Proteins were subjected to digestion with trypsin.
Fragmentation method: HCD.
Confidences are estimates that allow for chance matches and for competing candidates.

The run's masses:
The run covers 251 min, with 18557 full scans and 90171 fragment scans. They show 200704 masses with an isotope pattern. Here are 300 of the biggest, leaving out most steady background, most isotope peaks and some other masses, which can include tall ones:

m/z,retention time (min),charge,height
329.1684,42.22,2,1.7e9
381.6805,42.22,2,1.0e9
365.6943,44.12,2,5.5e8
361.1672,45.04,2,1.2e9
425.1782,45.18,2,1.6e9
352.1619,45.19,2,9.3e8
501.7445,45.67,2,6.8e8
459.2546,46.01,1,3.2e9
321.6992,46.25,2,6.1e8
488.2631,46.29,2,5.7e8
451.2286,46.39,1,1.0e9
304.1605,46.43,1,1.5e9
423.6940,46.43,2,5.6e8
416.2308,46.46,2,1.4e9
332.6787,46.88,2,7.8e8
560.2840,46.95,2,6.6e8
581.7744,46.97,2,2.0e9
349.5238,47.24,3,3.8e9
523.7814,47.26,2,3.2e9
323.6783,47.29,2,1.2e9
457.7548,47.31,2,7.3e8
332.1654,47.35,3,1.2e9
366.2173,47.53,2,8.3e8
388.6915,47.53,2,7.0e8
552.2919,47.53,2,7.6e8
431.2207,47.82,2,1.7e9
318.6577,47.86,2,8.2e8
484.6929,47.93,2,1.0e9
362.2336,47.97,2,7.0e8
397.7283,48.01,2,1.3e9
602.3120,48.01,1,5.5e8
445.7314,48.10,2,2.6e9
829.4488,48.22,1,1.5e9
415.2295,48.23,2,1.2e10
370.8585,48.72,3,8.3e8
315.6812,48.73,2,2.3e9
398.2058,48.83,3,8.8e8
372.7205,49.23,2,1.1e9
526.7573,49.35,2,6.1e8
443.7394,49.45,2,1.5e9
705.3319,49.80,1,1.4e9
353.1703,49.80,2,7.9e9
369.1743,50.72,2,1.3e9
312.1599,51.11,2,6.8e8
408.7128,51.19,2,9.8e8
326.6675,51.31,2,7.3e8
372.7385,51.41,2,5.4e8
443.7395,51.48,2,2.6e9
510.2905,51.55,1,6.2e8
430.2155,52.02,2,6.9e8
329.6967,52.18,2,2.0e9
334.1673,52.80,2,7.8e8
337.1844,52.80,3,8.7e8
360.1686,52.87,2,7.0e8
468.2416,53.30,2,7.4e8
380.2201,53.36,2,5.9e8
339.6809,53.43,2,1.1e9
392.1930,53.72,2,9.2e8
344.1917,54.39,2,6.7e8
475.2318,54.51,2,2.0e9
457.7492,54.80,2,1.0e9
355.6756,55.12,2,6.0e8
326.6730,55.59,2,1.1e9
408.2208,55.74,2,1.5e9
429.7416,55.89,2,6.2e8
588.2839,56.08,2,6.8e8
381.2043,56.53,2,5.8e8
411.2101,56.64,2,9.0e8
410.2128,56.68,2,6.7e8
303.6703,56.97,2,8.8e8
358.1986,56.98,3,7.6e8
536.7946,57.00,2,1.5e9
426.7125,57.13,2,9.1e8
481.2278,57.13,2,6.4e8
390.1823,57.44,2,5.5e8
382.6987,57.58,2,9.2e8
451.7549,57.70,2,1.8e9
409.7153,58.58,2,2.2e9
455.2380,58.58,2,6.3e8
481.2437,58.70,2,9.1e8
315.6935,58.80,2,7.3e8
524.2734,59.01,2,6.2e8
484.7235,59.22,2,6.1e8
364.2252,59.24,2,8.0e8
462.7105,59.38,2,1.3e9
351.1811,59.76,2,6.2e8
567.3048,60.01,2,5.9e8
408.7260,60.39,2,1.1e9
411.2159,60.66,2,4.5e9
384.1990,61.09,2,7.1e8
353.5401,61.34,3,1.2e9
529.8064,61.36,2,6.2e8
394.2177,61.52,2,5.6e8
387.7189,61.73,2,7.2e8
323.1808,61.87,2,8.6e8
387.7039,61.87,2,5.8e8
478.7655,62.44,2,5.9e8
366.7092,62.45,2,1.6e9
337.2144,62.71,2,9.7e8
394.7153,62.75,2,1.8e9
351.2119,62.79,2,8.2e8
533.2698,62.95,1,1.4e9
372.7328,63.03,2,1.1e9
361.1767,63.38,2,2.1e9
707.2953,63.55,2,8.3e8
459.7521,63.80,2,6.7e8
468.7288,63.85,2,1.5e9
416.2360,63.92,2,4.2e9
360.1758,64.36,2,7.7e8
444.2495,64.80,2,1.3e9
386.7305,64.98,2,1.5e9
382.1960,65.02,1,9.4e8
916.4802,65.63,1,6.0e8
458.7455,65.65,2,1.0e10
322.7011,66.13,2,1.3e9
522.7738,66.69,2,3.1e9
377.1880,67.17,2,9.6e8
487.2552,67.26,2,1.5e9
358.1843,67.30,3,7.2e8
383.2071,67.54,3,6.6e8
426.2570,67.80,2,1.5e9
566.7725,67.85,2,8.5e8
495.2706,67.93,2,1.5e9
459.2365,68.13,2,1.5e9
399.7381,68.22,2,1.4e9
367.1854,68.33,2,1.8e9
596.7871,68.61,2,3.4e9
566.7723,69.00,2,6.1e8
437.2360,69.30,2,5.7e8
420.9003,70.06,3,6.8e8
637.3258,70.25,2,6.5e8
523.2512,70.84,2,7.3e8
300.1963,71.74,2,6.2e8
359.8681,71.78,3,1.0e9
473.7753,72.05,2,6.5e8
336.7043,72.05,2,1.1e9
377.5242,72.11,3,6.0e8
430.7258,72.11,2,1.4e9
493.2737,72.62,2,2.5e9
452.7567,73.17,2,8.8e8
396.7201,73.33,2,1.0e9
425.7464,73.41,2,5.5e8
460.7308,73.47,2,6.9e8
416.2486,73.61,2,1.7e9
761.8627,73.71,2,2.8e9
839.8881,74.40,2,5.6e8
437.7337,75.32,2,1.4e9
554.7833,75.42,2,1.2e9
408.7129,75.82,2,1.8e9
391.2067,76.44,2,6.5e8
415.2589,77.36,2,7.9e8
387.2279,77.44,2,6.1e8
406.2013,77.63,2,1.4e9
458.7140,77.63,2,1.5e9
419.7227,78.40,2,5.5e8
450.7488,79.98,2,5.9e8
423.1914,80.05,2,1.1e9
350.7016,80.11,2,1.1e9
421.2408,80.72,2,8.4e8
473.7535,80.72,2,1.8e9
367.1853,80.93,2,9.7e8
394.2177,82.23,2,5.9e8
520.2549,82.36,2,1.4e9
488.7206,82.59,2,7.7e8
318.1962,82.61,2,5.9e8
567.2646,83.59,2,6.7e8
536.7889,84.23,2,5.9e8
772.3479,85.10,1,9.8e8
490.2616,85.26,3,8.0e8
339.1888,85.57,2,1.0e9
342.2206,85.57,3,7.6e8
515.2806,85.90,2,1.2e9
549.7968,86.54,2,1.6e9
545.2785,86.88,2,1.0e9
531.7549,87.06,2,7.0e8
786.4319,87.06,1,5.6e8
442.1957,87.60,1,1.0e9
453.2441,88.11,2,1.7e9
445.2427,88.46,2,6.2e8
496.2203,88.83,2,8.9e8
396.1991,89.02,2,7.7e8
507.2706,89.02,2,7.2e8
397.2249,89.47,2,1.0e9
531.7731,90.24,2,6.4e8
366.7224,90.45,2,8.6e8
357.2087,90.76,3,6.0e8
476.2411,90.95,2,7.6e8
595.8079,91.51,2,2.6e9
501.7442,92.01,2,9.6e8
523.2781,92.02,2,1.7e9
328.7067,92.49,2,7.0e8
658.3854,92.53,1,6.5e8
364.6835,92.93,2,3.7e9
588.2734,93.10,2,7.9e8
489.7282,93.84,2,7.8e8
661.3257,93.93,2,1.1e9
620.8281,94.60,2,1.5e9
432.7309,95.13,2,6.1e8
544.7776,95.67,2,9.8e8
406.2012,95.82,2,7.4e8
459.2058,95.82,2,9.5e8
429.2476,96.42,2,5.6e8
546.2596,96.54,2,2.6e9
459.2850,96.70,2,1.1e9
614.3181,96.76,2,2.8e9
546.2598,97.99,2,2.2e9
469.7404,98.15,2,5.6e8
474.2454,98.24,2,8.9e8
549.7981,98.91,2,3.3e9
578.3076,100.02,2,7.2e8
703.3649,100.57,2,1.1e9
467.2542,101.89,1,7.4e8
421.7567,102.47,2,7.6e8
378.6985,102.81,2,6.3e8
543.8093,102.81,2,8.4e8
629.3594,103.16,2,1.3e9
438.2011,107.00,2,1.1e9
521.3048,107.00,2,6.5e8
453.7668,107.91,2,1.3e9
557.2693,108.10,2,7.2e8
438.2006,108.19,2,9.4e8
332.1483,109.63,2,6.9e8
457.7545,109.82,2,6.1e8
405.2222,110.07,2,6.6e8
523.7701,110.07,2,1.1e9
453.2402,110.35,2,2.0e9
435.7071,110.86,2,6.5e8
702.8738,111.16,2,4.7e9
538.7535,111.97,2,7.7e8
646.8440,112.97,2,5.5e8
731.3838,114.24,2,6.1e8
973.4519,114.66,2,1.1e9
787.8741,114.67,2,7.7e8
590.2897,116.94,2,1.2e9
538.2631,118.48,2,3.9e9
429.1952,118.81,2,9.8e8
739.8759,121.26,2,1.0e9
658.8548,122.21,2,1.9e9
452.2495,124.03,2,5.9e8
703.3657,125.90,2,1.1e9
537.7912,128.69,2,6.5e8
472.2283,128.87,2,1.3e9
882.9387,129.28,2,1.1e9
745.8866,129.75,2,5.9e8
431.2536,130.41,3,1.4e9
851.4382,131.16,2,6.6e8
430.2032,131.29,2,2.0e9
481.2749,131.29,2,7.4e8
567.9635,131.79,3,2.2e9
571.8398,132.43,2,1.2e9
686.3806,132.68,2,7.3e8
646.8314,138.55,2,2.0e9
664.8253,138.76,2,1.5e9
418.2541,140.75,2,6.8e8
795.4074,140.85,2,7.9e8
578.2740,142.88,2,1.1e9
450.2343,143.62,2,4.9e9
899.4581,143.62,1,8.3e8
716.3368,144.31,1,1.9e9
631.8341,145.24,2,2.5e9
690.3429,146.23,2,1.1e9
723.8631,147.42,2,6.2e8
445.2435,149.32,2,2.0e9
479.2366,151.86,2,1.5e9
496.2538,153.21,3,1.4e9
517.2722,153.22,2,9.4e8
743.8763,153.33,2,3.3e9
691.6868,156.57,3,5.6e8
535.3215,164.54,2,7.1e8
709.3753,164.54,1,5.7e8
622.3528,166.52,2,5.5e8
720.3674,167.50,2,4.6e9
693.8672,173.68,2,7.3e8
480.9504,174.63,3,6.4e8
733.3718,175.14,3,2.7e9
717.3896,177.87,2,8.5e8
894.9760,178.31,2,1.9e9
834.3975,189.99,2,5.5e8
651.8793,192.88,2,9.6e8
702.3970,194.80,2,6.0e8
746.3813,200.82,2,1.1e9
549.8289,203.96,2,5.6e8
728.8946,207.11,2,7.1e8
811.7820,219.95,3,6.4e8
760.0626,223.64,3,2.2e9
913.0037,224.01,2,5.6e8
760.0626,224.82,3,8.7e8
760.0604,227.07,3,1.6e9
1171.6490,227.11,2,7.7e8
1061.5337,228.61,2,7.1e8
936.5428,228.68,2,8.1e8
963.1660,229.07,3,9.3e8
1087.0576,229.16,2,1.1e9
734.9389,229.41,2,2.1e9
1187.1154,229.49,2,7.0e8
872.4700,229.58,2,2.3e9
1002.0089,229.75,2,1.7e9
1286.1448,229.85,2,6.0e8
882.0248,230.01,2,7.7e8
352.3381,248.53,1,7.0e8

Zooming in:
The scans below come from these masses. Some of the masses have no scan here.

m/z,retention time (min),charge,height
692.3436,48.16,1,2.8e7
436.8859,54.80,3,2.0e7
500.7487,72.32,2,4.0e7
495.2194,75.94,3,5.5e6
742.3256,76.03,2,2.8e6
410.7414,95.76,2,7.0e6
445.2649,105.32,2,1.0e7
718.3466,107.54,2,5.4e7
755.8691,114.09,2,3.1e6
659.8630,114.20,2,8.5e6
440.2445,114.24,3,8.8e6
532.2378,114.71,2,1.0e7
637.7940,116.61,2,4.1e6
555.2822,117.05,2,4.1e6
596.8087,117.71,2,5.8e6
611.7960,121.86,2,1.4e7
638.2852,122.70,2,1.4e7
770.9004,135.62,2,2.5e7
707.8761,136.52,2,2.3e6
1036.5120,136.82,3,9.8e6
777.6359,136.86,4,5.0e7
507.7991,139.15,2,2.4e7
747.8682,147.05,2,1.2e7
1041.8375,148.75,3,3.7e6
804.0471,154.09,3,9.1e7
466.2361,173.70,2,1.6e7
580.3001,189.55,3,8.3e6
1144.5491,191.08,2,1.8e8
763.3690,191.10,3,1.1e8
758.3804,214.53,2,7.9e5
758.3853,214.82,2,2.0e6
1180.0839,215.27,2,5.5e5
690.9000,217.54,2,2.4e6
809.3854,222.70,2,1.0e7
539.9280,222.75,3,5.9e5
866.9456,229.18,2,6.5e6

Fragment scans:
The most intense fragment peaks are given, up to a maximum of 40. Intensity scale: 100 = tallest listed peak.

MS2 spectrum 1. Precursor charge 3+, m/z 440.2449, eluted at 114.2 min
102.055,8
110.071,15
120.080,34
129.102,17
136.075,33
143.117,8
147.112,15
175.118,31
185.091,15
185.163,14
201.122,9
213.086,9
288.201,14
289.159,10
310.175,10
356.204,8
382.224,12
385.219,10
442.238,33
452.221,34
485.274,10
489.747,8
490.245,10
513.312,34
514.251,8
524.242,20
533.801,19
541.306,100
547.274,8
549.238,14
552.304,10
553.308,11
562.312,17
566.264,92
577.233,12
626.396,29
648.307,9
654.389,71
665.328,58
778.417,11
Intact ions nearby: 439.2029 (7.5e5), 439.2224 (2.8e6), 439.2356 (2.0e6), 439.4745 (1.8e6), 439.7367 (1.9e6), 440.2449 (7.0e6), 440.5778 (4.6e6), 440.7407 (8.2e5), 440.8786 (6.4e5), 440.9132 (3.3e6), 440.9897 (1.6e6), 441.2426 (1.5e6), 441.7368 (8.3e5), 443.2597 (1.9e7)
Peaks accounted for: y1 (175.118); y2 (289.159); y3 (452.221); y4 (566.264); y5 (665.328); y6 (778.417); b3 (385.219); b4 (442.238); b5 (541.306); b6 (654.389); y4-NH3 (549.238); y5-NH3 (648.307); a5 (513.312); a6 (626.396); imm Y (136.075)
Hits:
#1 RLDGVIVNYNR (firm, 99%)

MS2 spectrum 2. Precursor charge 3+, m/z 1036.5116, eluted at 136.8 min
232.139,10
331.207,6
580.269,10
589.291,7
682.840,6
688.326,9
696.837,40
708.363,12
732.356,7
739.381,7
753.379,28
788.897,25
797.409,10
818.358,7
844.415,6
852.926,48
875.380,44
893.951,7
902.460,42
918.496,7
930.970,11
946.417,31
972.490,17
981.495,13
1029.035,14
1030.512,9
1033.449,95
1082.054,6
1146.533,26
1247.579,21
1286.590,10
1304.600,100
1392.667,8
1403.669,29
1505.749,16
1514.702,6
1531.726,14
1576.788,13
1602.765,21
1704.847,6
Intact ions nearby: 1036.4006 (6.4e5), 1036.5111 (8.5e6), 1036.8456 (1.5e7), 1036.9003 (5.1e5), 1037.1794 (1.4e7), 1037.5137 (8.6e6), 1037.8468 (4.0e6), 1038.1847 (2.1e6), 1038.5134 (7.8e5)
Peaks accounted for: y2 (232.139); y3 (331.207); y5 (589.291); y7 (818.358); y8 (875.380); y9 (946.417); y10 (1033.449); y11 (1146.533); y12 (1247.579); y13 (1304.600); y14 (1403.669); y15 (1531.726); y16 (1602.765); y18 2+ (893.951); b5 (580.269); b6 (708.363); b8 (918.496); b13 (1392.667); b13 2+ (696.837); b14 (1505.749); b14 2+ (753.379); b15 (1576.788); b15 2+ (788.897); b16 (1704.847); b16 2+ (852.926); b17 2+ (902.460); b18 2+ (930.970); b19 2+ (981.495); y13-H2O (1286.590); y15-NH3 (1514.702); b13-NH3 2+ (688.326); b16-NH3 2+ (844.415); b19-H2O 2+ (972.490); b20-H2O 2+ (1029.035); prec-H2O 3+ (1030.512)
Hits:
#1 IEEHAKPISDSNAIAQVGTISAGNDEEVGR (firm, 99%)

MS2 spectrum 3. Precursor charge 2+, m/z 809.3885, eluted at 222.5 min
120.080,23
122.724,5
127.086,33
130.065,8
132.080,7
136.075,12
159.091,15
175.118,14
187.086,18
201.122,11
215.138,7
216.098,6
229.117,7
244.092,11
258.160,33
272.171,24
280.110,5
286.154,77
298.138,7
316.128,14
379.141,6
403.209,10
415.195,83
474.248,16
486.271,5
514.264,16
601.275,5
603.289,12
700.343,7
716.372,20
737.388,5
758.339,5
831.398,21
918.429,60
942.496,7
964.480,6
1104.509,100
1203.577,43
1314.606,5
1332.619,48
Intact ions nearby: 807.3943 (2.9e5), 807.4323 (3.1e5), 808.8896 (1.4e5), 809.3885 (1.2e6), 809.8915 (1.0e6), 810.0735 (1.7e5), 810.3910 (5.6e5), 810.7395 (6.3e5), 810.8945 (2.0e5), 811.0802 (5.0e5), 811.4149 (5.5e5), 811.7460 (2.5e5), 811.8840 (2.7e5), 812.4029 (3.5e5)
Peaks accounted for: y1 (175.118); y2 (272.171); y3 (403.209); y4 (474.248); y5 (603.289); y6 (716.372); y7 (831.398); y8 (918.429); y9 (1104.509); y10 (1203.577); y11 (1332.619); b2 (286.154); b3 (415.195); b4 (514.264); b5 (700.343); y11-H2O (1314.606); a2 (258.160); a4 (486.271); internal EV-CO (201.122); internal EV (229.117); internal WE (316.128); internal WEVW (601.275); imm W (159.091)
Hits:
#1 VWEVWSDLEAMPR (firm, 99%)

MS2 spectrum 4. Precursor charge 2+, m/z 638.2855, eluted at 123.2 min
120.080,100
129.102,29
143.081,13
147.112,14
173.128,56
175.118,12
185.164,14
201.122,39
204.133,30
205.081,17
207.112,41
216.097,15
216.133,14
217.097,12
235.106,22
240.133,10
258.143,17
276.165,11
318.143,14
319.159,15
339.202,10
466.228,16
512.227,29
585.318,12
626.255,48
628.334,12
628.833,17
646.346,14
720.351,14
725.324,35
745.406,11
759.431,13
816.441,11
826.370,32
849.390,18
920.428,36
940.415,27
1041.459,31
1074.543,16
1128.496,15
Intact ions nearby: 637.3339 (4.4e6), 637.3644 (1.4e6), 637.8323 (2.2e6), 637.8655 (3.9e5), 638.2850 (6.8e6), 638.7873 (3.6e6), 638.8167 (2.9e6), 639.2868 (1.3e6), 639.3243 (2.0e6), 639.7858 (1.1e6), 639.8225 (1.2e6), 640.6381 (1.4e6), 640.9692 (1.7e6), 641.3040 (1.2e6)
Peaks accounted for: y1 (147.112); y2 (204.133); y3 (319.159); y4 (466.228); y5 (626.255); y6 (725.324); y7 (826.370); y8 (940.415); y9 (1041.459); y10 (1128.496); b2 (235.106); y1-H2O (129.102); y9-H2O 2+ (512.227); b2-H2O (217.097); b3-H2O (318.143); a2 (207.112); internal TV-CO (173.128); internal TV (201.122); internal TN (216.097); imm F (120.080)
Hits:
#1 FSTNTVC(+57.02)FN(+0.98)GK (firm, 99%)

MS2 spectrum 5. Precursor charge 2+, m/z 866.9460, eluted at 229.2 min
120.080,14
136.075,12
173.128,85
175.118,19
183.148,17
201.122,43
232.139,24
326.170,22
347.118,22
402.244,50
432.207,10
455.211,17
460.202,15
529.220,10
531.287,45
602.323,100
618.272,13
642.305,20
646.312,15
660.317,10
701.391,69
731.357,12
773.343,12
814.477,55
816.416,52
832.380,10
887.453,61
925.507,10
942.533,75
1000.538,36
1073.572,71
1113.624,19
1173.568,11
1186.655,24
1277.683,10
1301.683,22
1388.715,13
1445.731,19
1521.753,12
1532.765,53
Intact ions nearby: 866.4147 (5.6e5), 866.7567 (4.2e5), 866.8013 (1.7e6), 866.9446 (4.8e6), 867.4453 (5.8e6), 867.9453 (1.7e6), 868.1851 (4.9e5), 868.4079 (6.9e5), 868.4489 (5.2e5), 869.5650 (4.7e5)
Peaks accounted for: -
Hits: none found

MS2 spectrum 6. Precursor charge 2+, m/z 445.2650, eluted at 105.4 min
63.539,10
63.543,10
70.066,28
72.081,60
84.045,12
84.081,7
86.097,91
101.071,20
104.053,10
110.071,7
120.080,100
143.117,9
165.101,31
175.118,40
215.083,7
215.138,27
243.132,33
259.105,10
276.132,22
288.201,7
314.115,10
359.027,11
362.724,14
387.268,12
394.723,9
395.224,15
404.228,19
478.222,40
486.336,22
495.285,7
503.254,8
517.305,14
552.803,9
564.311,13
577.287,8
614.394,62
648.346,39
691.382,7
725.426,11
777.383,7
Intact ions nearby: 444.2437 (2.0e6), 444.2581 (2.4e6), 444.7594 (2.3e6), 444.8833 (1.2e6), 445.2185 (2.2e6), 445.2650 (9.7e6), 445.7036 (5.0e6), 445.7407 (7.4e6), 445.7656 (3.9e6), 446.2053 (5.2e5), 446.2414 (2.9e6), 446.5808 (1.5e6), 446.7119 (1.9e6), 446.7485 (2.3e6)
Peaks accounted for: y1 (175.118); y2 (288.201); y3 (387.268); y4 (486.336); y5 (614.394); b2 (276.132); b4 (503.254); y6-NH3 (725.426); b2-NH3 (259.105); imm V (72.081); imm Q-NH3 (84.045); imm L/I (86.097); imm Q (101.071); imm F (120.080)
Hits:
#1 FQQVVIR (firm, 98%)

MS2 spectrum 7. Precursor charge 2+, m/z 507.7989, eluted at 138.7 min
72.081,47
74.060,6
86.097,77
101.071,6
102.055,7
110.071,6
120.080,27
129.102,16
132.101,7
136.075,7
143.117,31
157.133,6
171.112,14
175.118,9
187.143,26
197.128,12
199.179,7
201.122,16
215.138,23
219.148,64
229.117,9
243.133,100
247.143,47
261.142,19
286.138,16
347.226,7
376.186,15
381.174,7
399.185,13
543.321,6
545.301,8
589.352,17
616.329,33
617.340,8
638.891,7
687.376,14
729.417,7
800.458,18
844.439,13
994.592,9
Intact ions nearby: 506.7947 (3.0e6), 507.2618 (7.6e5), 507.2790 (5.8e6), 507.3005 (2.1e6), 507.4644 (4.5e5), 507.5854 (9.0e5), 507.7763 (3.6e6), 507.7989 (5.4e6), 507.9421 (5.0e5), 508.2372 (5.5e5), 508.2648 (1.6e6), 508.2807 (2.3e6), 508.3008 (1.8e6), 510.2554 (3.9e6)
Peaks accounted for: y1 (175.118); y5 (545.301); y7 (687.376); y8 (800.458); b2 (215.138); b2-H2O (197.128); a1 (74.060); a2 (187.143); imm L/I (86.097); imm E (102.055)
Hits:
#1 TLLAAEAIGR (good, 90%)

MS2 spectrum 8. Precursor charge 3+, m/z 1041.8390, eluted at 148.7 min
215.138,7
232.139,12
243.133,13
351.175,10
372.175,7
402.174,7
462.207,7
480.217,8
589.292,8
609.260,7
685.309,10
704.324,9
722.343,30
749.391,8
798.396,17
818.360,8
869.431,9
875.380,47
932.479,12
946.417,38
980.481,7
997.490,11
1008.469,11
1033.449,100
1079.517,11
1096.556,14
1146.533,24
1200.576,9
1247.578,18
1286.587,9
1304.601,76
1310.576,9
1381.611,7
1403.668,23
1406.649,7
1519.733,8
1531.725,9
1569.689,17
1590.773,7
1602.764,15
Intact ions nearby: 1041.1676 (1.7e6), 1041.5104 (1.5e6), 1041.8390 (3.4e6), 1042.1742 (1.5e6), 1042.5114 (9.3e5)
Compared with scan 2, the neutral mass is about 15.98 Da heavier. Shared peaks include scan 2's y9, y10, y11, y12, y13, y14, y15 and y16.
Peaks accounted for: y2 (232.139); y5 (589.292); y6 (704.324); y7 (818.360); y8 (875.380); y9 (946.417); y10 (1033.449); y11 (1146.533); y12 (1247.578); y13 (1304.601); y14 (1403.668); y15 (1531.725); y16 (1602.764); y24 2+ (1200.576); b2 (243.133); b3 (372.175); y13-H2O (1286.587); b19-H2O 2+ (980.481); a2 (215.138)
Hits:
#1 IEEH(+15.99)AKPISDSNAIAQVGTISAGNDEEVGR (tentative, 50%)
#2 IEEHAKP(+15.99)ISDSNAIAQVGTISAGNDEEVGR (speculative, 5%)
Positional isomers that this scan does not fully resolve.

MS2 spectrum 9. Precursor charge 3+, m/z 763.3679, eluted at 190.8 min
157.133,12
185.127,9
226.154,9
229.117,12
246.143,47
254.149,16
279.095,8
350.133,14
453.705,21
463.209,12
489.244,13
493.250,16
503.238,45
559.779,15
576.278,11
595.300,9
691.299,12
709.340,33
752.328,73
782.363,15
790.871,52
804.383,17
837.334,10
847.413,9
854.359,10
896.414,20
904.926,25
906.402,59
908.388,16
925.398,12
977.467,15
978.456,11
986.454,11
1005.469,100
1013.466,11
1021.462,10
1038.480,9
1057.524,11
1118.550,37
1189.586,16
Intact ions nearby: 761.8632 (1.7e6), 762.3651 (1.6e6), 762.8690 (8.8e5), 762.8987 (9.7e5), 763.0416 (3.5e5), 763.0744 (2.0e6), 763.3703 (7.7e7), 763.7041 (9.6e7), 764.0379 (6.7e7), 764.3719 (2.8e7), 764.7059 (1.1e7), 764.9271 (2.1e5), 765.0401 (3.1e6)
Peaks accounted for: y2 (246.143); b5 (493.250); b8 (752.328); b10 (906.402); b10 2+ (453.705); b11 (1005.469); b11 2+ (503.238); b12 (1118.550); b12 2+ (559.779); b13 (1189.586); b13 2+ (595.300); b15 2+ (709.340); b16 2+ (790.871); b17 2+ (847.413); b18 2+ (904.926); b19 2+ (986.454); y2-NH3 (229.117); b16-NH3 2+ (782.363); b18-NH3 2+ (896.414); b20-NH3 2+ (1013.466); a11 (977.467); internal IA-CO (157.133); internal IA (185.127); internal PGV (254.149); internal DY (279.095); internal DYA (350.133)
Hits:
#1 ANHGISGDPGVIANNYIDYAIN (firm, 99%)

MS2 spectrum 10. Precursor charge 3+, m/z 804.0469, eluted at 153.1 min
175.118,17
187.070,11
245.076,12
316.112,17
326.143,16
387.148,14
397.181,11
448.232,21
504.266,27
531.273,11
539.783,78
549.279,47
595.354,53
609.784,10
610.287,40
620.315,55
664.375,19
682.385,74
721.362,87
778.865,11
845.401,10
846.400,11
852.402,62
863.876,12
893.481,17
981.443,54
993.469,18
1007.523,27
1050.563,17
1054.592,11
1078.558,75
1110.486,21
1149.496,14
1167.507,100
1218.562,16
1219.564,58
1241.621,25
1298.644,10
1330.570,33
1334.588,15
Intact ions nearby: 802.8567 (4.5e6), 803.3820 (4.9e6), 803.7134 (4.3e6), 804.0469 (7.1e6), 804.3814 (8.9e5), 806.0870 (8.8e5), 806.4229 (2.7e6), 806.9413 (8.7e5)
Peaks accounted for: -
Hits: none found

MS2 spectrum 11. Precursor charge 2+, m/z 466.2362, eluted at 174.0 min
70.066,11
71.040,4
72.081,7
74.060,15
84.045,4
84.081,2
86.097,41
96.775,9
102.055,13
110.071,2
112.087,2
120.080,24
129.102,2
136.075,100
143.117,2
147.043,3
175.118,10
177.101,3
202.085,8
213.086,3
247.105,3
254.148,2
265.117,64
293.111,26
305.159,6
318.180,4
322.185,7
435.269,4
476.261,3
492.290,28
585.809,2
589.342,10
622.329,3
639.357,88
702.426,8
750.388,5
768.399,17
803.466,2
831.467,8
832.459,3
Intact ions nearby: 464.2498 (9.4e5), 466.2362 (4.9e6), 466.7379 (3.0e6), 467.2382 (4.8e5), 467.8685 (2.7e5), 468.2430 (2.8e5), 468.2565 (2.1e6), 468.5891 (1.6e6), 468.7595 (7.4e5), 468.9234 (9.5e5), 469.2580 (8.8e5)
Peaks accounted for: y1 (175.118); y2 (322.185); y3 (435.269); y4 (492.290); y5 (639.357); y6 (768.399); b2 (293.111); y2-NH3 (305.159); y5-NH3 (622.329); y6-H2O (750.388); a2 (265.117); internal FGI (318.180); imm E-H2O (84.045); imm L/I (86.097); imm E (102.055); imm R-NH3 (112.087); imm F (120.080); imm Y (136.075)
Hits:
#1 YEFGIFR (firm, 99%)

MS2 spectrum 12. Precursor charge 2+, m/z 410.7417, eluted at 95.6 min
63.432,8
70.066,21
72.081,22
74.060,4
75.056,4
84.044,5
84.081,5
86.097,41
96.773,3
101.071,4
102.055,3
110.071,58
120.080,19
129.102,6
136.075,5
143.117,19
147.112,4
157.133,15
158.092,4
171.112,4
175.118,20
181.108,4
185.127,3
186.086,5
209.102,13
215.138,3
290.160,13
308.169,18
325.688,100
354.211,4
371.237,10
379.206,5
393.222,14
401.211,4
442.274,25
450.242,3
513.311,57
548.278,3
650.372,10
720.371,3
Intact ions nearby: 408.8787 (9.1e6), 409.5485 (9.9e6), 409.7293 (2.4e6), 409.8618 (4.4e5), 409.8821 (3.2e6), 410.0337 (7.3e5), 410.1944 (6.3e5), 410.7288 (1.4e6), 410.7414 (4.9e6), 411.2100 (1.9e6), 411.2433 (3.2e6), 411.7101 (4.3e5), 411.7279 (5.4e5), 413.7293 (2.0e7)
Peaks accounted for: y1 (175.118); y3 (371.237); y4 (442.274); y5 (513.311); y6 (650.372); y6 2+ (325.688); b2 (171.112); b3 (308.169); b4 (379.206); b5 (450.242); y1-NH3 (158.092); y3-NH3 (354.211); b3-H2O (290.160); a2 (143.117); internal HA-CO (181.108); internal HA (209.102); internal IHAA (393.222); imm P (70.066); imm V (72.081); imm L/I (86.097); imm H (110.071)
Hits:
#1 GIHAAPVR (firm, 99%)

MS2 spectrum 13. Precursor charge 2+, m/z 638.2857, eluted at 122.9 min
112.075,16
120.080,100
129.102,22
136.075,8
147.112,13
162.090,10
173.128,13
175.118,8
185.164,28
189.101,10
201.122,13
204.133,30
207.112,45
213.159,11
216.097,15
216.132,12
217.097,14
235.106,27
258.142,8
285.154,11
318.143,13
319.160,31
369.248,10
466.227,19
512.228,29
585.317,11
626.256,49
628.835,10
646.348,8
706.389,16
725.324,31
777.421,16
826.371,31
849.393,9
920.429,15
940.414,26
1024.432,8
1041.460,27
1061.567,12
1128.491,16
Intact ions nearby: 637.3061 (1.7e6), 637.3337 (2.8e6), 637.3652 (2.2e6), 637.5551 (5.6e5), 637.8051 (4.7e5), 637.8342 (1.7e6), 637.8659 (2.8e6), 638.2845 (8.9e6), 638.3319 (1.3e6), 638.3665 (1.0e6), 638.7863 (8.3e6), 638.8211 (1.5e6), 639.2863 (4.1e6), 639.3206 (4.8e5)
Same precursor as scan 4 and at about the same time. Recurring here: that scan's y3, y4, y5, y6, y7, y8, y9 and y10.
Peaks accounted for: y1 (147.112); y2 (204.133); y3 (319.160); y4 (466.227); y5 (626.256); y6 (725.324); y7 (826.371); y8 (940.414); y9 (1041.460); y10 (1128.491); b2 (235.106); y1-H2O (129.102); y9-NH3 (1024.432); y9-H2O 2+ (512.228); b2-H2O (217.097); b3-H2O (318.143); a2 (207.112); internal TV-CO (173.128); internal TV (201.122); internal TN (216.097); imm F (120.080)
Hits:
#1 FSTNTVC(+57.02)FN(+0.98)GK (firm, 99%)

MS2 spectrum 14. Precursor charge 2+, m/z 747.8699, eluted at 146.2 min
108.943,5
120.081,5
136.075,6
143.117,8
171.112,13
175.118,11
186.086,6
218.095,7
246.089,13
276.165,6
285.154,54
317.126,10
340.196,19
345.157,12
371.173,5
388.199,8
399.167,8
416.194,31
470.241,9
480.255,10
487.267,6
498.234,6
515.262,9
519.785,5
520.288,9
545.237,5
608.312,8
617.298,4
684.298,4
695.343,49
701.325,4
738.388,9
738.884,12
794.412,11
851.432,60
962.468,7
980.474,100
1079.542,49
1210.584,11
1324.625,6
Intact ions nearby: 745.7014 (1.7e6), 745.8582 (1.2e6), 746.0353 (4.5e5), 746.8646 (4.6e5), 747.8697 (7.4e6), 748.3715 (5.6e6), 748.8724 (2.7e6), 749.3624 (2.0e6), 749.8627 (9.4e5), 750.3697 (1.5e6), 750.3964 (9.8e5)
Peaks accounted for: y1 (175.118); y2 (276.165); y4 (480.255); y5 (608.312); y6 (695.343); y7 (794.412); y8 (851.432); y9 (980.474); y10 (1079.542); y11 (1210.584); y12 (1324.625); b2 (171.112); b3 (285.154); b4 (416.194); b5 (515.262); b7 (701.325); y9-H2O (962.468); b4-NH3 (399.167); b5-NH3 (498.234); b7-NH3 (684.298); a2 (143.117); a4 (388.199); a5 (487.267); internal AN (186.086); internal NM-CO (218.095); internal NM (246.089); internal ANM (317.126); internal NMV (345.157); imm F (120.081)
Hits:
#1 VANMVEGVSQGFTR (firm, 99%)

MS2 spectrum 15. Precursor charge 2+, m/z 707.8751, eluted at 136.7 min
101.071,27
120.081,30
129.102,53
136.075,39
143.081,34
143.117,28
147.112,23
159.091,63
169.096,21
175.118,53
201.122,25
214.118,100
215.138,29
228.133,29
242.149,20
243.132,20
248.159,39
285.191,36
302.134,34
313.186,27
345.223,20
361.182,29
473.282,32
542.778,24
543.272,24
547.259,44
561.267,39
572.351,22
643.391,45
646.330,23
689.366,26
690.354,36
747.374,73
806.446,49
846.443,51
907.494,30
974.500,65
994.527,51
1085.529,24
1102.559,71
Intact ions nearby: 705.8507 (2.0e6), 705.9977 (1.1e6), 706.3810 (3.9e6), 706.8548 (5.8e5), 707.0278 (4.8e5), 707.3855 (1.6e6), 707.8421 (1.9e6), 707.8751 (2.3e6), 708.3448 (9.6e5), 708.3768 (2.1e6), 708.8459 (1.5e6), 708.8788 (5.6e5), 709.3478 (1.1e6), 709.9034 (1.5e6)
Peaks accounted for: -
Hits: unassigned

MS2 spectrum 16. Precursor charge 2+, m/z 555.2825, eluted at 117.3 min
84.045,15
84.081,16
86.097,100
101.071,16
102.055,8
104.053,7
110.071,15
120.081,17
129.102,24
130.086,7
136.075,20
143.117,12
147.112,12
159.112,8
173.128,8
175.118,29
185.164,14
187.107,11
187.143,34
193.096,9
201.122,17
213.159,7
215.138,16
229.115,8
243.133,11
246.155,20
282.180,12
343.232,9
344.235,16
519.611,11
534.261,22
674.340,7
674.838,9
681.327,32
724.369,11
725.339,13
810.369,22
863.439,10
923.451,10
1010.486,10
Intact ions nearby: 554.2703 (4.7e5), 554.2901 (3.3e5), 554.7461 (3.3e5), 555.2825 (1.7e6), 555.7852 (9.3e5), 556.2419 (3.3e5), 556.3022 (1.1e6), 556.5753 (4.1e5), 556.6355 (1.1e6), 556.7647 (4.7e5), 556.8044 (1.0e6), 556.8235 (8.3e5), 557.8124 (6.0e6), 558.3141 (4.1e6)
Peaks accounted for: y1 (175.118); y2 (246.155); y6 (534.261); y7 (681.327); y8 (810.369); y9 (923.451); y10 (1010.486); b2 (187.107); b3-H2O (282.180); a2 (159.112); internal SL-CO (173.128); internal SL (201.122); internal LE-CO (215.138); internal LE (243.133); imm E-H2O (84.045); imm L/I (86.097); imm E (102.055); imm F (120.081)
Hits:
#1 VSLEFSSGGAR (firm, 99%)

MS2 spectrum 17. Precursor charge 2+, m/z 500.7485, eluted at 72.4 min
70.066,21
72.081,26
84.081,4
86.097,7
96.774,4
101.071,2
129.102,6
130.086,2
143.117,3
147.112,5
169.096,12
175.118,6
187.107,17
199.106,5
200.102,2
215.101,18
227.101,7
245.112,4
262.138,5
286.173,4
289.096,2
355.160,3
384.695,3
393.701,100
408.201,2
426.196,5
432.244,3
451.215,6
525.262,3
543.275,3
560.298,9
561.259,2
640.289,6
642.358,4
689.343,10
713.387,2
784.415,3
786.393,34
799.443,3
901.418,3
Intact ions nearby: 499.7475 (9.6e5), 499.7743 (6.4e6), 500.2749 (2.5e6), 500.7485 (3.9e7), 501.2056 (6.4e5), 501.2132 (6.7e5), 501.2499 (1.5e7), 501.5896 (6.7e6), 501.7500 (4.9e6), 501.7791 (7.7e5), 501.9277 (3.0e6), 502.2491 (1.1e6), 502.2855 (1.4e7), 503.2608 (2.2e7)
Peaks accounted for: y1 (147.112); y2 (262.138); y4 (432.244); y5 (560.298); y6 (689.343); y7 (786.393); y7 2+ (393.701); y8 (901.418); y8 2+ (451.215); b2 (215.101); b6 (640.289); y1-H2O (129.102); y1-NH3 (130.086); y2-NH3 (245.112); y5-NH3 (543.275); y7-H2O 2+ (384.695); a2 (187.107); internal PE-CO (199.106); internal QA (200.102); internal PE (227.101); internal PEQ (355.160); internal PEQA (426.196); internal PEQAV (525.262); imm P (70.066); imm V (72.081); imm K-NH3 (84.081); imm Q (101.071)
Hits:
#1 VDPEQAVDK (firm, 99%)

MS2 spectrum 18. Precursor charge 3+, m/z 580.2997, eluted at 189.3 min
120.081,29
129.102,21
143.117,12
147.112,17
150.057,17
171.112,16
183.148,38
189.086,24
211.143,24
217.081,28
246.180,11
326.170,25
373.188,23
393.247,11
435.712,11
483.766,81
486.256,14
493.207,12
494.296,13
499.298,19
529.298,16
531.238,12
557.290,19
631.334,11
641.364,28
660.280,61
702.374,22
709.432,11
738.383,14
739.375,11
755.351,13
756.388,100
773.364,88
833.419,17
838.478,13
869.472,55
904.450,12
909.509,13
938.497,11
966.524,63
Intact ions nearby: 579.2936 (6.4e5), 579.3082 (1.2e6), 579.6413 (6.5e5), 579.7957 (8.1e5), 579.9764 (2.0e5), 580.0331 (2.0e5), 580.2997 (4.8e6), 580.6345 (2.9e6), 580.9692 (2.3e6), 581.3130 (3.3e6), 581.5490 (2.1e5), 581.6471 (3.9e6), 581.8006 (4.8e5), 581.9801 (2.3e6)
Peaks accounted for: -
Hits: unidentified

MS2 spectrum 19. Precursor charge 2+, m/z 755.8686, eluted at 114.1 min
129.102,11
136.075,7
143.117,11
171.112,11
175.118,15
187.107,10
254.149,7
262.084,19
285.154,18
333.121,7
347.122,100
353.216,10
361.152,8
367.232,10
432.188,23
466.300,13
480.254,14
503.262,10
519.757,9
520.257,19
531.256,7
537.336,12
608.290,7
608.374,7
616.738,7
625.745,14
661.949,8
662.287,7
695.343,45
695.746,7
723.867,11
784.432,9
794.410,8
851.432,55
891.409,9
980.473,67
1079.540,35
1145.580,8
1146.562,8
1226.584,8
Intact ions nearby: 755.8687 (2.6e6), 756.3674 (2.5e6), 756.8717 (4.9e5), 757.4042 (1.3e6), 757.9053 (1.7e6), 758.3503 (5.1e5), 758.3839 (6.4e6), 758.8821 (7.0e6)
Relative to scan 14, this peptide measures about 16.00 Da heavier. The peaks in common include scan 14's b3, y1, y4, y6, y7, y8, y9 and y10. Moved by the same mass: scan 14's b4 to 432.188, b5 to 531.256, y11 to 1226.584.
Peaks accounted for: y1 (175.118); y4 (480.254); y6 (695.343); y7 (794.410); y8 (851.432); y9 (980.473); y10 (1079.540); y11 (1226.584); b2 (171.112); b3 (285.154); b4 (432.188); b5 (531.256); a2 (143.117); a5 (503.262); prec-CH4SO 2+ (723.867); internal VS (187.107); internal NM(+15.99) (262.084); internal ANM(+15.99) (333.121); internal NM(+15.99)V (361.152)
Hits:
#1 VANM(+15.99)VEGVSQGFTR (firm, 99%)

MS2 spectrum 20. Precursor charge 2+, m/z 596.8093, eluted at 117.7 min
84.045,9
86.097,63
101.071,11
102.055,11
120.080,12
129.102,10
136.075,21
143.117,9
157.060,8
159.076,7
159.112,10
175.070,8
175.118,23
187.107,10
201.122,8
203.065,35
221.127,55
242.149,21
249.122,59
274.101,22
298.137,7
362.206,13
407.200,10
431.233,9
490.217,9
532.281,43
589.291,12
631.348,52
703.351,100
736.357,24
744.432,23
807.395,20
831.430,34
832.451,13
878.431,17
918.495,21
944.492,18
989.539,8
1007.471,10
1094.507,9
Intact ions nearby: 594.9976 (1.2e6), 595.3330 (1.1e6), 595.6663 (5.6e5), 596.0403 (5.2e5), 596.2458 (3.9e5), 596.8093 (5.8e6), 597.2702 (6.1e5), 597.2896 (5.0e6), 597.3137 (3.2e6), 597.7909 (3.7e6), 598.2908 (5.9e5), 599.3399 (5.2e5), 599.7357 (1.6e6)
Peaks accounted for: y1 (175.118); y6 (703.351); y8 (944.492); b2 (249.122); b3 (362.206); y7-H2O 2+ (407.200); a2 (221.127); internal IQ (242.149); imm Q-NH3 (84.045); imm L/I (86.097); imm Q (101.071); imm F (120.080)
Hits:
#1 TFIQPTQAMR (good, 90%)

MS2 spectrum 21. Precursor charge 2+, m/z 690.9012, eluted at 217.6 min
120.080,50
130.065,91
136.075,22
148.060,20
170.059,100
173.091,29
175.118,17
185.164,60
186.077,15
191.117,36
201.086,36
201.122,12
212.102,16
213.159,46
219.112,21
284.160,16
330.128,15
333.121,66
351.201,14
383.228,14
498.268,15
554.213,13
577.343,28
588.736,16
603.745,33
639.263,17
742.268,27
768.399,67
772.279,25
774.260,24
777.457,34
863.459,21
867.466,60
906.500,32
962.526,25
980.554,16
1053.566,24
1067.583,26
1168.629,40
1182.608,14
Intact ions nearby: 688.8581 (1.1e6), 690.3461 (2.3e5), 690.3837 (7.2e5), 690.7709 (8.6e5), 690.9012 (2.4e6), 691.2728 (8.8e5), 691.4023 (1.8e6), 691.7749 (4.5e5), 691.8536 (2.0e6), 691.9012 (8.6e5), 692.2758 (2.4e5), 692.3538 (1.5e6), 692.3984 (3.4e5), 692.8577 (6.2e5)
Peaks accounted for: y3 (351.201); y4 (498.268); y7 (768.399); y8 (867.466); y9 (980.554); y10 (1067.583); y11 (1168.629); b2 (213.159); b4-H2O (383.228); a2 (185.164); imm F (120.080)
Hits:
#1 VLTSLVGNVFGFK (good, 90%)

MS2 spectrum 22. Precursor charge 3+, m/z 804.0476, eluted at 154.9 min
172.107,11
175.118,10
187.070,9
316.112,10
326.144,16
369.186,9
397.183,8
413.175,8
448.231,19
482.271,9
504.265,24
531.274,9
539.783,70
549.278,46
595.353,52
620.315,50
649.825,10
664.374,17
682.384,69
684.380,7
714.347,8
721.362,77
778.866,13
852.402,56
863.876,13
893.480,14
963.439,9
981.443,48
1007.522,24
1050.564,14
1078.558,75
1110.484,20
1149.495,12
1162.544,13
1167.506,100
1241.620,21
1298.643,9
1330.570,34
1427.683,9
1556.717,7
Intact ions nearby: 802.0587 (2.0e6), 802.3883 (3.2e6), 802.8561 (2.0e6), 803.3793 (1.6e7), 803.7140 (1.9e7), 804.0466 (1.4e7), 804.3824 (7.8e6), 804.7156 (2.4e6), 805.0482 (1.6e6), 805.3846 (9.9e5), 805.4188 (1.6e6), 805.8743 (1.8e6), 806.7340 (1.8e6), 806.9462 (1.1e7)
Peaks accounted for: -
Hits: no confident match

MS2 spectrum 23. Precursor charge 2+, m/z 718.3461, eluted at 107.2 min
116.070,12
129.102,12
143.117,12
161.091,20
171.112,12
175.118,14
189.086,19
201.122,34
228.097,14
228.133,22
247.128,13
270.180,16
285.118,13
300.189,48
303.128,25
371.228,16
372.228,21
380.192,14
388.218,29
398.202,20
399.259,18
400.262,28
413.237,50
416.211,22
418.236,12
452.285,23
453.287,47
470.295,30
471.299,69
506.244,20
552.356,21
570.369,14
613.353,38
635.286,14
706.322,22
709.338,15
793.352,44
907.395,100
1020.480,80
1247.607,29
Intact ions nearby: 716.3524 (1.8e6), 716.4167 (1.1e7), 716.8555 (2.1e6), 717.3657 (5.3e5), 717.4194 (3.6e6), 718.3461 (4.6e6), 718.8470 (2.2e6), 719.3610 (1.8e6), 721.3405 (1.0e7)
Peaks accounted for: y4 (506.244); y5 (635.286); y6 (706.322); y7 (793.352); y8 (907.395); y9 (1020.480); y12 (1247.607); b2 (189.086); b4 (303.128); b5 (416.211); y1-H2O (129.102); b3-H2O (228.097); b4-H2O (285.118); b5-H2O (398.202); a2 (161.091); a5 (388.218); prec-H2O 2+ (709.338); internal GL-CO (143.117); internal GL (171.112); internal LN (228.133)
Hits:
#1 STGGLLNSAETEEK (firm, 99%)

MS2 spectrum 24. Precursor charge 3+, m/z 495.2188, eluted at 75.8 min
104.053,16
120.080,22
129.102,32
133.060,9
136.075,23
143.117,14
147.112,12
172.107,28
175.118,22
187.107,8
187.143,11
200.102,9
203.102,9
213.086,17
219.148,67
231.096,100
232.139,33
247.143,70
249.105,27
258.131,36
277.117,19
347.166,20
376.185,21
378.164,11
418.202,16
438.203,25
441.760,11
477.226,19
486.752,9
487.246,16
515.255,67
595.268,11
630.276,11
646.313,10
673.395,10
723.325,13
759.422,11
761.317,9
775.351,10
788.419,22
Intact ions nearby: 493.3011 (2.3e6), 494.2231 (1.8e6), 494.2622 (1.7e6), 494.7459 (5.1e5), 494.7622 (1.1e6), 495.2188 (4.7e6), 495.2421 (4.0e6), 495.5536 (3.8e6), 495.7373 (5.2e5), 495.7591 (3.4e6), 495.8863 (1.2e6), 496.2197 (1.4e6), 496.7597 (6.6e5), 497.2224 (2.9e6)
Peaks accounted for: y1 (175.118); y2 (232.139); y3 (347.166); y4 (418.202); y5 (515.255); y5 2+ (258.131); y6 (630.276); y7 (761.317); b5 (595.268); b6 (723.325); imm M (104.053); imm Y (136.075)
Hits:
#1 DKSTYQMDPAN(+0.98)GR (firm, 98%)

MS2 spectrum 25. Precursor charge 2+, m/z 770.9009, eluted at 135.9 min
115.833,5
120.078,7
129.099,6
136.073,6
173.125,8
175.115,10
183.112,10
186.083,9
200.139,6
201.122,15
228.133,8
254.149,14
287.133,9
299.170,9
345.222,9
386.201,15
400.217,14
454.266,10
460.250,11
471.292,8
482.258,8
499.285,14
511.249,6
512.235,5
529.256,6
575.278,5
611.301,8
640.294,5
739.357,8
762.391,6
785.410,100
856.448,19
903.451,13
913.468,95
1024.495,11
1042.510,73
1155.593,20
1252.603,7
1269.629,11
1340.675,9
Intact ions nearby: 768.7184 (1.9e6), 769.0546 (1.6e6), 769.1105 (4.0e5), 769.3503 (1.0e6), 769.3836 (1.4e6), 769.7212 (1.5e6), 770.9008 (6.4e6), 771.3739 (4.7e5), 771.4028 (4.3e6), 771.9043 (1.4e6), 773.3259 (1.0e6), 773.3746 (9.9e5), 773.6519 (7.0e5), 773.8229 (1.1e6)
Peaks accounted for: y1 (175.115); y3 (345.222); y4 (460.250); y5 (575.278); y7 (785.410); y8 (856.448); y9 (913.468); y10 (1042.510); y11 (1155.593); y12 (1269.629); y13 (1340.675); b2 (201.122); b4 (386.201); b5 (499.285); y10-H2O (1024.495); y12-NH3 (1252.603); b2-H2O (183.112); b3-H2O (254.149); b5-NH3 (482.258); b6-NH3 (611.301); b8-NH3 (739.357); a2 (173.125); a5 (471.292); prec-NH3 2+ (762.391); internal NL-CO (200.139); internal NL (228.133); internal TAN (287.133); internal ANL (299.170); internal TANL (400.217); internal PIDDA (512.235)
Hits:
#1 VTANLEGAPIDDAVR (firm, 99%)

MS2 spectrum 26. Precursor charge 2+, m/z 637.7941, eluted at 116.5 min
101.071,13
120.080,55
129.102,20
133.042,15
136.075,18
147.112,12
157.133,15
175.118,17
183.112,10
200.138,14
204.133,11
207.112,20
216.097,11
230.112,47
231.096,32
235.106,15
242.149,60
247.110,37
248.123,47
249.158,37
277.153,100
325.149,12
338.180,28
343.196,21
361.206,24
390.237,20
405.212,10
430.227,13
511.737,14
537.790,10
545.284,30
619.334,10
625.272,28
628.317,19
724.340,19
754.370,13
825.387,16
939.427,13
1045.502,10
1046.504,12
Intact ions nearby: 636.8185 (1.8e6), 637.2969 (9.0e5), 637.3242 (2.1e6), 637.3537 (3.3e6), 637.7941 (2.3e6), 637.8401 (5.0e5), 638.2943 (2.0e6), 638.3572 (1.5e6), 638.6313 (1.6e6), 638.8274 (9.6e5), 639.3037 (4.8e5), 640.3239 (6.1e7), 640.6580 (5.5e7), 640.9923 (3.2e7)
Compared with scan 4, the neutral mass is about 0.98 Da lighter. Shared peaks include scan 4's b2, y1 and y2. Shifted by that mass: scan 4's y5 to 625.272, y6 to 724.340, y7 to 825.387, y8 to 939.427.
Peaks accounted for: y1 (147.112); y2 (204.133); y5 (625.272); y6 (724.340); y7 (825.387); y8 (939.427); b2 (235.106); y1-H2O (129.102); y9-H2O 2+ (511.737); a2 (207.112); imm F (120.080); imm C(cam) (133.042)
Hits:
#1 FSTNTVC(+57.02)FNGK (firm, 99%)

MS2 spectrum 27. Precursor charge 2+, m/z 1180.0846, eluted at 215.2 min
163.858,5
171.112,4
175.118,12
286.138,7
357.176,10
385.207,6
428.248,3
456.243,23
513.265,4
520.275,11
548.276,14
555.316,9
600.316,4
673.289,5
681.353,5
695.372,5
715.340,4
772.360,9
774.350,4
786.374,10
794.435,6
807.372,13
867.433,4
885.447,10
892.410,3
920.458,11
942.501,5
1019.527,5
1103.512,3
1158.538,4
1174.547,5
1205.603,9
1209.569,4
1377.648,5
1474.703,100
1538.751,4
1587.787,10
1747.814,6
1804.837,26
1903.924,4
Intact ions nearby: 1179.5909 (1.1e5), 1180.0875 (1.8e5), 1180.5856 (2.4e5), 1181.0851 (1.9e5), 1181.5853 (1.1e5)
Peaks accounted for: y1 (175.118); y6 (548.276); y8 (807.372); y9 (920.458); y10 (1019.527); y11 (1205.603); y13 (1377.648); y14 (1474.703); y15 (1587.787); y16 (1747.814); y17 (1804.837); b2 (171.112); b4 (385.207); b5 (456.243); b6 (555.316); b8 (772.360); b9 (885.447); b9-H2O (867.433); a5 (428.248); internal AVD (286.138); internal AVDA (357.176)
Hits:
#1 VAVDAVGC(+57.02)IPGDWVIC(+57.02)VGSSAAR (good, 90%)

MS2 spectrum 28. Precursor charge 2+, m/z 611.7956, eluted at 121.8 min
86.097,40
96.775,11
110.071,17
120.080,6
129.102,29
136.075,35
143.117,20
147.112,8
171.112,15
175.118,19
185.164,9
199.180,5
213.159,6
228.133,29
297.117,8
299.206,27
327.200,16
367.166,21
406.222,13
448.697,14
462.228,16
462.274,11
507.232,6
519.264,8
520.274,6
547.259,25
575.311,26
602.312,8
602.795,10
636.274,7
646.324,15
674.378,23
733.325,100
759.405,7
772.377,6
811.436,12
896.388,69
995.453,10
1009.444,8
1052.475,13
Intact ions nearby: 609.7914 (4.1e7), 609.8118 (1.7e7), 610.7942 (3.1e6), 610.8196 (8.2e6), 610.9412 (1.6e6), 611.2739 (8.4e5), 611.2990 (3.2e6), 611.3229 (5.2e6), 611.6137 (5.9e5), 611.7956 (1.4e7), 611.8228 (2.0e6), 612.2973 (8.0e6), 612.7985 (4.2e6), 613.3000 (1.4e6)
Peaks accounted for: y1 (175.118); y4 (507.232); y5 (636.274); y6 (733.325); y6 2+ (367.166); y7 (896.388); y7 2+ (448.697); y8 (995.453); y9 (1052.475); b2 (171.112); b3 (228.133); b4 (327.200); a2 (143.117); a4 (299.206); imm L/I (86.097); imm Y (136.075)
Hits:
#1 GLGVYPENM(+15.99)AR (firm, 99%)

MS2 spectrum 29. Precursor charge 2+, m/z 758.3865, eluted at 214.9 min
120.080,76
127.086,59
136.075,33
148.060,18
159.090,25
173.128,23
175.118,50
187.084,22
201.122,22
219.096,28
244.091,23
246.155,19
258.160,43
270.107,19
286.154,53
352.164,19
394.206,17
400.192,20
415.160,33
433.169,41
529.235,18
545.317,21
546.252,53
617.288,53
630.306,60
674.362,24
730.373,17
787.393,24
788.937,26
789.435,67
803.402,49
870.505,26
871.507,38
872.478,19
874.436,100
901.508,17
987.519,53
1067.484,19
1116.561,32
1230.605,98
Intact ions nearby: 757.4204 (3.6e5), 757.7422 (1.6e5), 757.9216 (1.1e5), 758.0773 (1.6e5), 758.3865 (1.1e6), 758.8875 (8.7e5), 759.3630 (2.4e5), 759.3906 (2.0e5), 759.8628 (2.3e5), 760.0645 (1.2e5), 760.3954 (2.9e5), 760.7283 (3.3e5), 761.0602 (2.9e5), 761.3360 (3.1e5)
Peaks accounted for: y1 (175.118); y2 (246.155); y4 (545.317); y5 (674.362); y6 (803.402); y7 (874.436); y8 (987.519); y9 (1116.561); y10 (1230.605); b2 (286.154); b3 (400.192); b4 (529.235); a2 (258.160); internal NE (244.091); imm W (159.090)
Hits:
#1 VWNELAEEWLAR (good, 90%)

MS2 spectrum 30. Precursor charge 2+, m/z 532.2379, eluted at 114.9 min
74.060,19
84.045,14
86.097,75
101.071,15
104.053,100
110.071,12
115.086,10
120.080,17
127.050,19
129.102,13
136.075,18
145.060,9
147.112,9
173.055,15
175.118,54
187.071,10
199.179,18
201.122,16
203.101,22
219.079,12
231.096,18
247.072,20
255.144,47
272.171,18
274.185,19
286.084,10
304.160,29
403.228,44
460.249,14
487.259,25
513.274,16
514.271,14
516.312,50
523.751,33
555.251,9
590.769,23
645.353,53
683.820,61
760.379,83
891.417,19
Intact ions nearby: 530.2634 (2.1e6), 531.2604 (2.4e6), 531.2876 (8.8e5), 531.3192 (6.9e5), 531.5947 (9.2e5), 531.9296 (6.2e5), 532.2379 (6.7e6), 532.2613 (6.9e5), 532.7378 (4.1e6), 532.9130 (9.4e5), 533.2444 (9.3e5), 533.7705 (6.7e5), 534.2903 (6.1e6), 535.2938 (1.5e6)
Peaks accounted for: y1 (175.118); y2 (304.160); y3 (403.228); y4 (516.312); y5 (645.353); y6 (760.379); y7 (891.417); b2 (173.055); b3-H2O (286.084); a2 (145.060); internal DM-CO (219.079); internal DM (247.072); imm E-H2O (84.045); imm L/I (86.097); imm M (104.053)
Hits:
#1 GDMDELVER (firm, 99%)

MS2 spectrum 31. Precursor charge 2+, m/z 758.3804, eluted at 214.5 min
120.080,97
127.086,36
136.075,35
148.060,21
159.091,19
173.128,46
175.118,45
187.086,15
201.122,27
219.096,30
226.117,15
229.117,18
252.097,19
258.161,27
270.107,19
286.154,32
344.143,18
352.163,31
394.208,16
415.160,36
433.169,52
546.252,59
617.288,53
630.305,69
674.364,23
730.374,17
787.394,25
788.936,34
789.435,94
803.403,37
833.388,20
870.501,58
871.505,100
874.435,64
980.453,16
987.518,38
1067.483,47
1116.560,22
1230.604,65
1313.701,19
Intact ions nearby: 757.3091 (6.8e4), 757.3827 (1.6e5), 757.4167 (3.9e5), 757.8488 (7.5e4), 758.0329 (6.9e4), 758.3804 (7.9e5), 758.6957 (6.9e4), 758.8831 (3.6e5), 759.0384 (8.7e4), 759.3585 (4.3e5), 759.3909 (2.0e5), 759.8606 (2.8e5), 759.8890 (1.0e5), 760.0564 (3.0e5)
Same precursor as scan 29 and at about the same time. Recurring here: scan 29's b2, y1, y5, y6, y7, y8, y9 and y10.
Peaks accounted for: y1 (175.118); y5 (674.364); y6 (803.403); y7 (874.435); y8 (987.518); y9 (1116.560); y10 (1230.604); b2 (286.154); a2 (258.161); imm W (159.091)
Hits:
#1 VWNELAEEWLAR (firm, 99%)

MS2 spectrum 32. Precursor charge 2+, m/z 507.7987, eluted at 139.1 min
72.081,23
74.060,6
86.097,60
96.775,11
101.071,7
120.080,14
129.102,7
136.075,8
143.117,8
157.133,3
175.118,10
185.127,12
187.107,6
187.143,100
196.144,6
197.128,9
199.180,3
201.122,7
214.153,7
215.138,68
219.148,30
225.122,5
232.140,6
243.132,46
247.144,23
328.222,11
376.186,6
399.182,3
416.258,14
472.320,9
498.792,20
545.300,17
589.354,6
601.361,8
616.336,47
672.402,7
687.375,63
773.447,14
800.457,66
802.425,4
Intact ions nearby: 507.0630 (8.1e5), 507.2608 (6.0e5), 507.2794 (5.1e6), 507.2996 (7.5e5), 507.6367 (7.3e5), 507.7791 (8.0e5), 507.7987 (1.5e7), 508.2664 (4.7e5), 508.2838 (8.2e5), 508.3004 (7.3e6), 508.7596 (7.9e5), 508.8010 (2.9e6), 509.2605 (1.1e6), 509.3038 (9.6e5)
The same precursor as scan 7 and at about the same time. The peaks in common include scan 7's b2, y1, y5, y7 and y8.
Peaks accounted for: y1 (175.118); y2 (232.140); y4 (416.258); y5 (545.300); y6 (616.336); y7 (687.375); y8 (800.457); b2 (215.138); b3 (328.222); b2-H2O (197.128); a1 (74.060); a2 (187.143); prec-H2O 2+ (498.792); internal LA-CO (157.133); internal LA (185.127); imm L/I (86.097)
Hits:
#1 TLLAAEAIGR (firm, 99%)

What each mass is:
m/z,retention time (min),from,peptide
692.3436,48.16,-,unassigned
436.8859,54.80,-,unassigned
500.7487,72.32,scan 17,VDPEQAVDK
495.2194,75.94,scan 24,DKSTYQMDPAN(+0.98)GR
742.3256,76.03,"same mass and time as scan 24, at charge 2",DKSTYQMDPAN(+0.98)GR
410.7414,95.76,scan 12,GIHAAPVR
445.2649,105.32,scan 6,FQQVVIR
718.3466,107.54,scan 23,STGGLLNSAETEEK
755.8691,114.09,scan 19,VANM(+15.99)VEGVSQGFTR
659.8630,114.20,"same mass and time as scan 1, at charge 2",RLDGVIVNYNR
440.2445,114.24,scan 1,RLDGVIVNYNR
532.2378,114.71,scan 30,GDMDELVER
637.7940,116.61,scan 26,FSTNTVC(+57.02)FNGK
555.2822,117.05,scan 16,VSLEFSSGGAR
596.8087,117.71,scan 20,TFIQPTQAMR
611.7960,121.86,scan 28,GLGVYPENM(+15.99)AR
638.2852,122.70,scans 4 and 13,FSTNTVC(+57.02)FN(+0.98)GK
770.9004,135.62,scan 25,VTANLEGAPIDDAVR
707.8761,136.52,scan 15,unassigned
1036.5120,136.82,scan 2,IEEHAKPISDSNAIAQVGTISAGNDEEVGR
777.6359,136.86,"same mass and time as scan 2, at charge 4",IEEHAKPISDSNAIAQVGTISAGNDEEVGR
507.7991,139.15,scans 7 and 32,TLLAAEAIGR
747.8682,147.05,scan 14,VANMVEGVSQGFTR
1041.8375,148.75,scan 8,IEEH(+15.99)AKPISDSNAIAQVGTISAGNDEEVGR (uncertain)
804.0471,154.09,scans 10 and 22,unassigned
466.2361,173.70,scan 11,YEFGIFR
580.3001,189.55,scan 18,unassigned
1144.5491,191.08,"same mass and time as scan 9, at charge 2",ANHGISGDPGVIANNYIDYAIN
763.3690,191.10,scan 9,ANHGISGDPGVIANNYIDYAIN
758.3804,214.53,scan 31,VWNELAEEWLAR
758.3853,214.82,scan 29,VWNELAEEWLAR
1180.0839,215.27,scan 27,VAVDAVGC(+57.02)IPGDWVIC(+57.02)VGSSAAR
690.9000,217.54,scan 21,VLTSLVGNVFGFK
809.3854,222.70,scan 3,VWEVWSDLEAMPR
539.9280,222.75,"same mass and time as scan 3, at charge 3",VWEVWSDLEAMPR
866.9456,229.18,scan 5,unassigned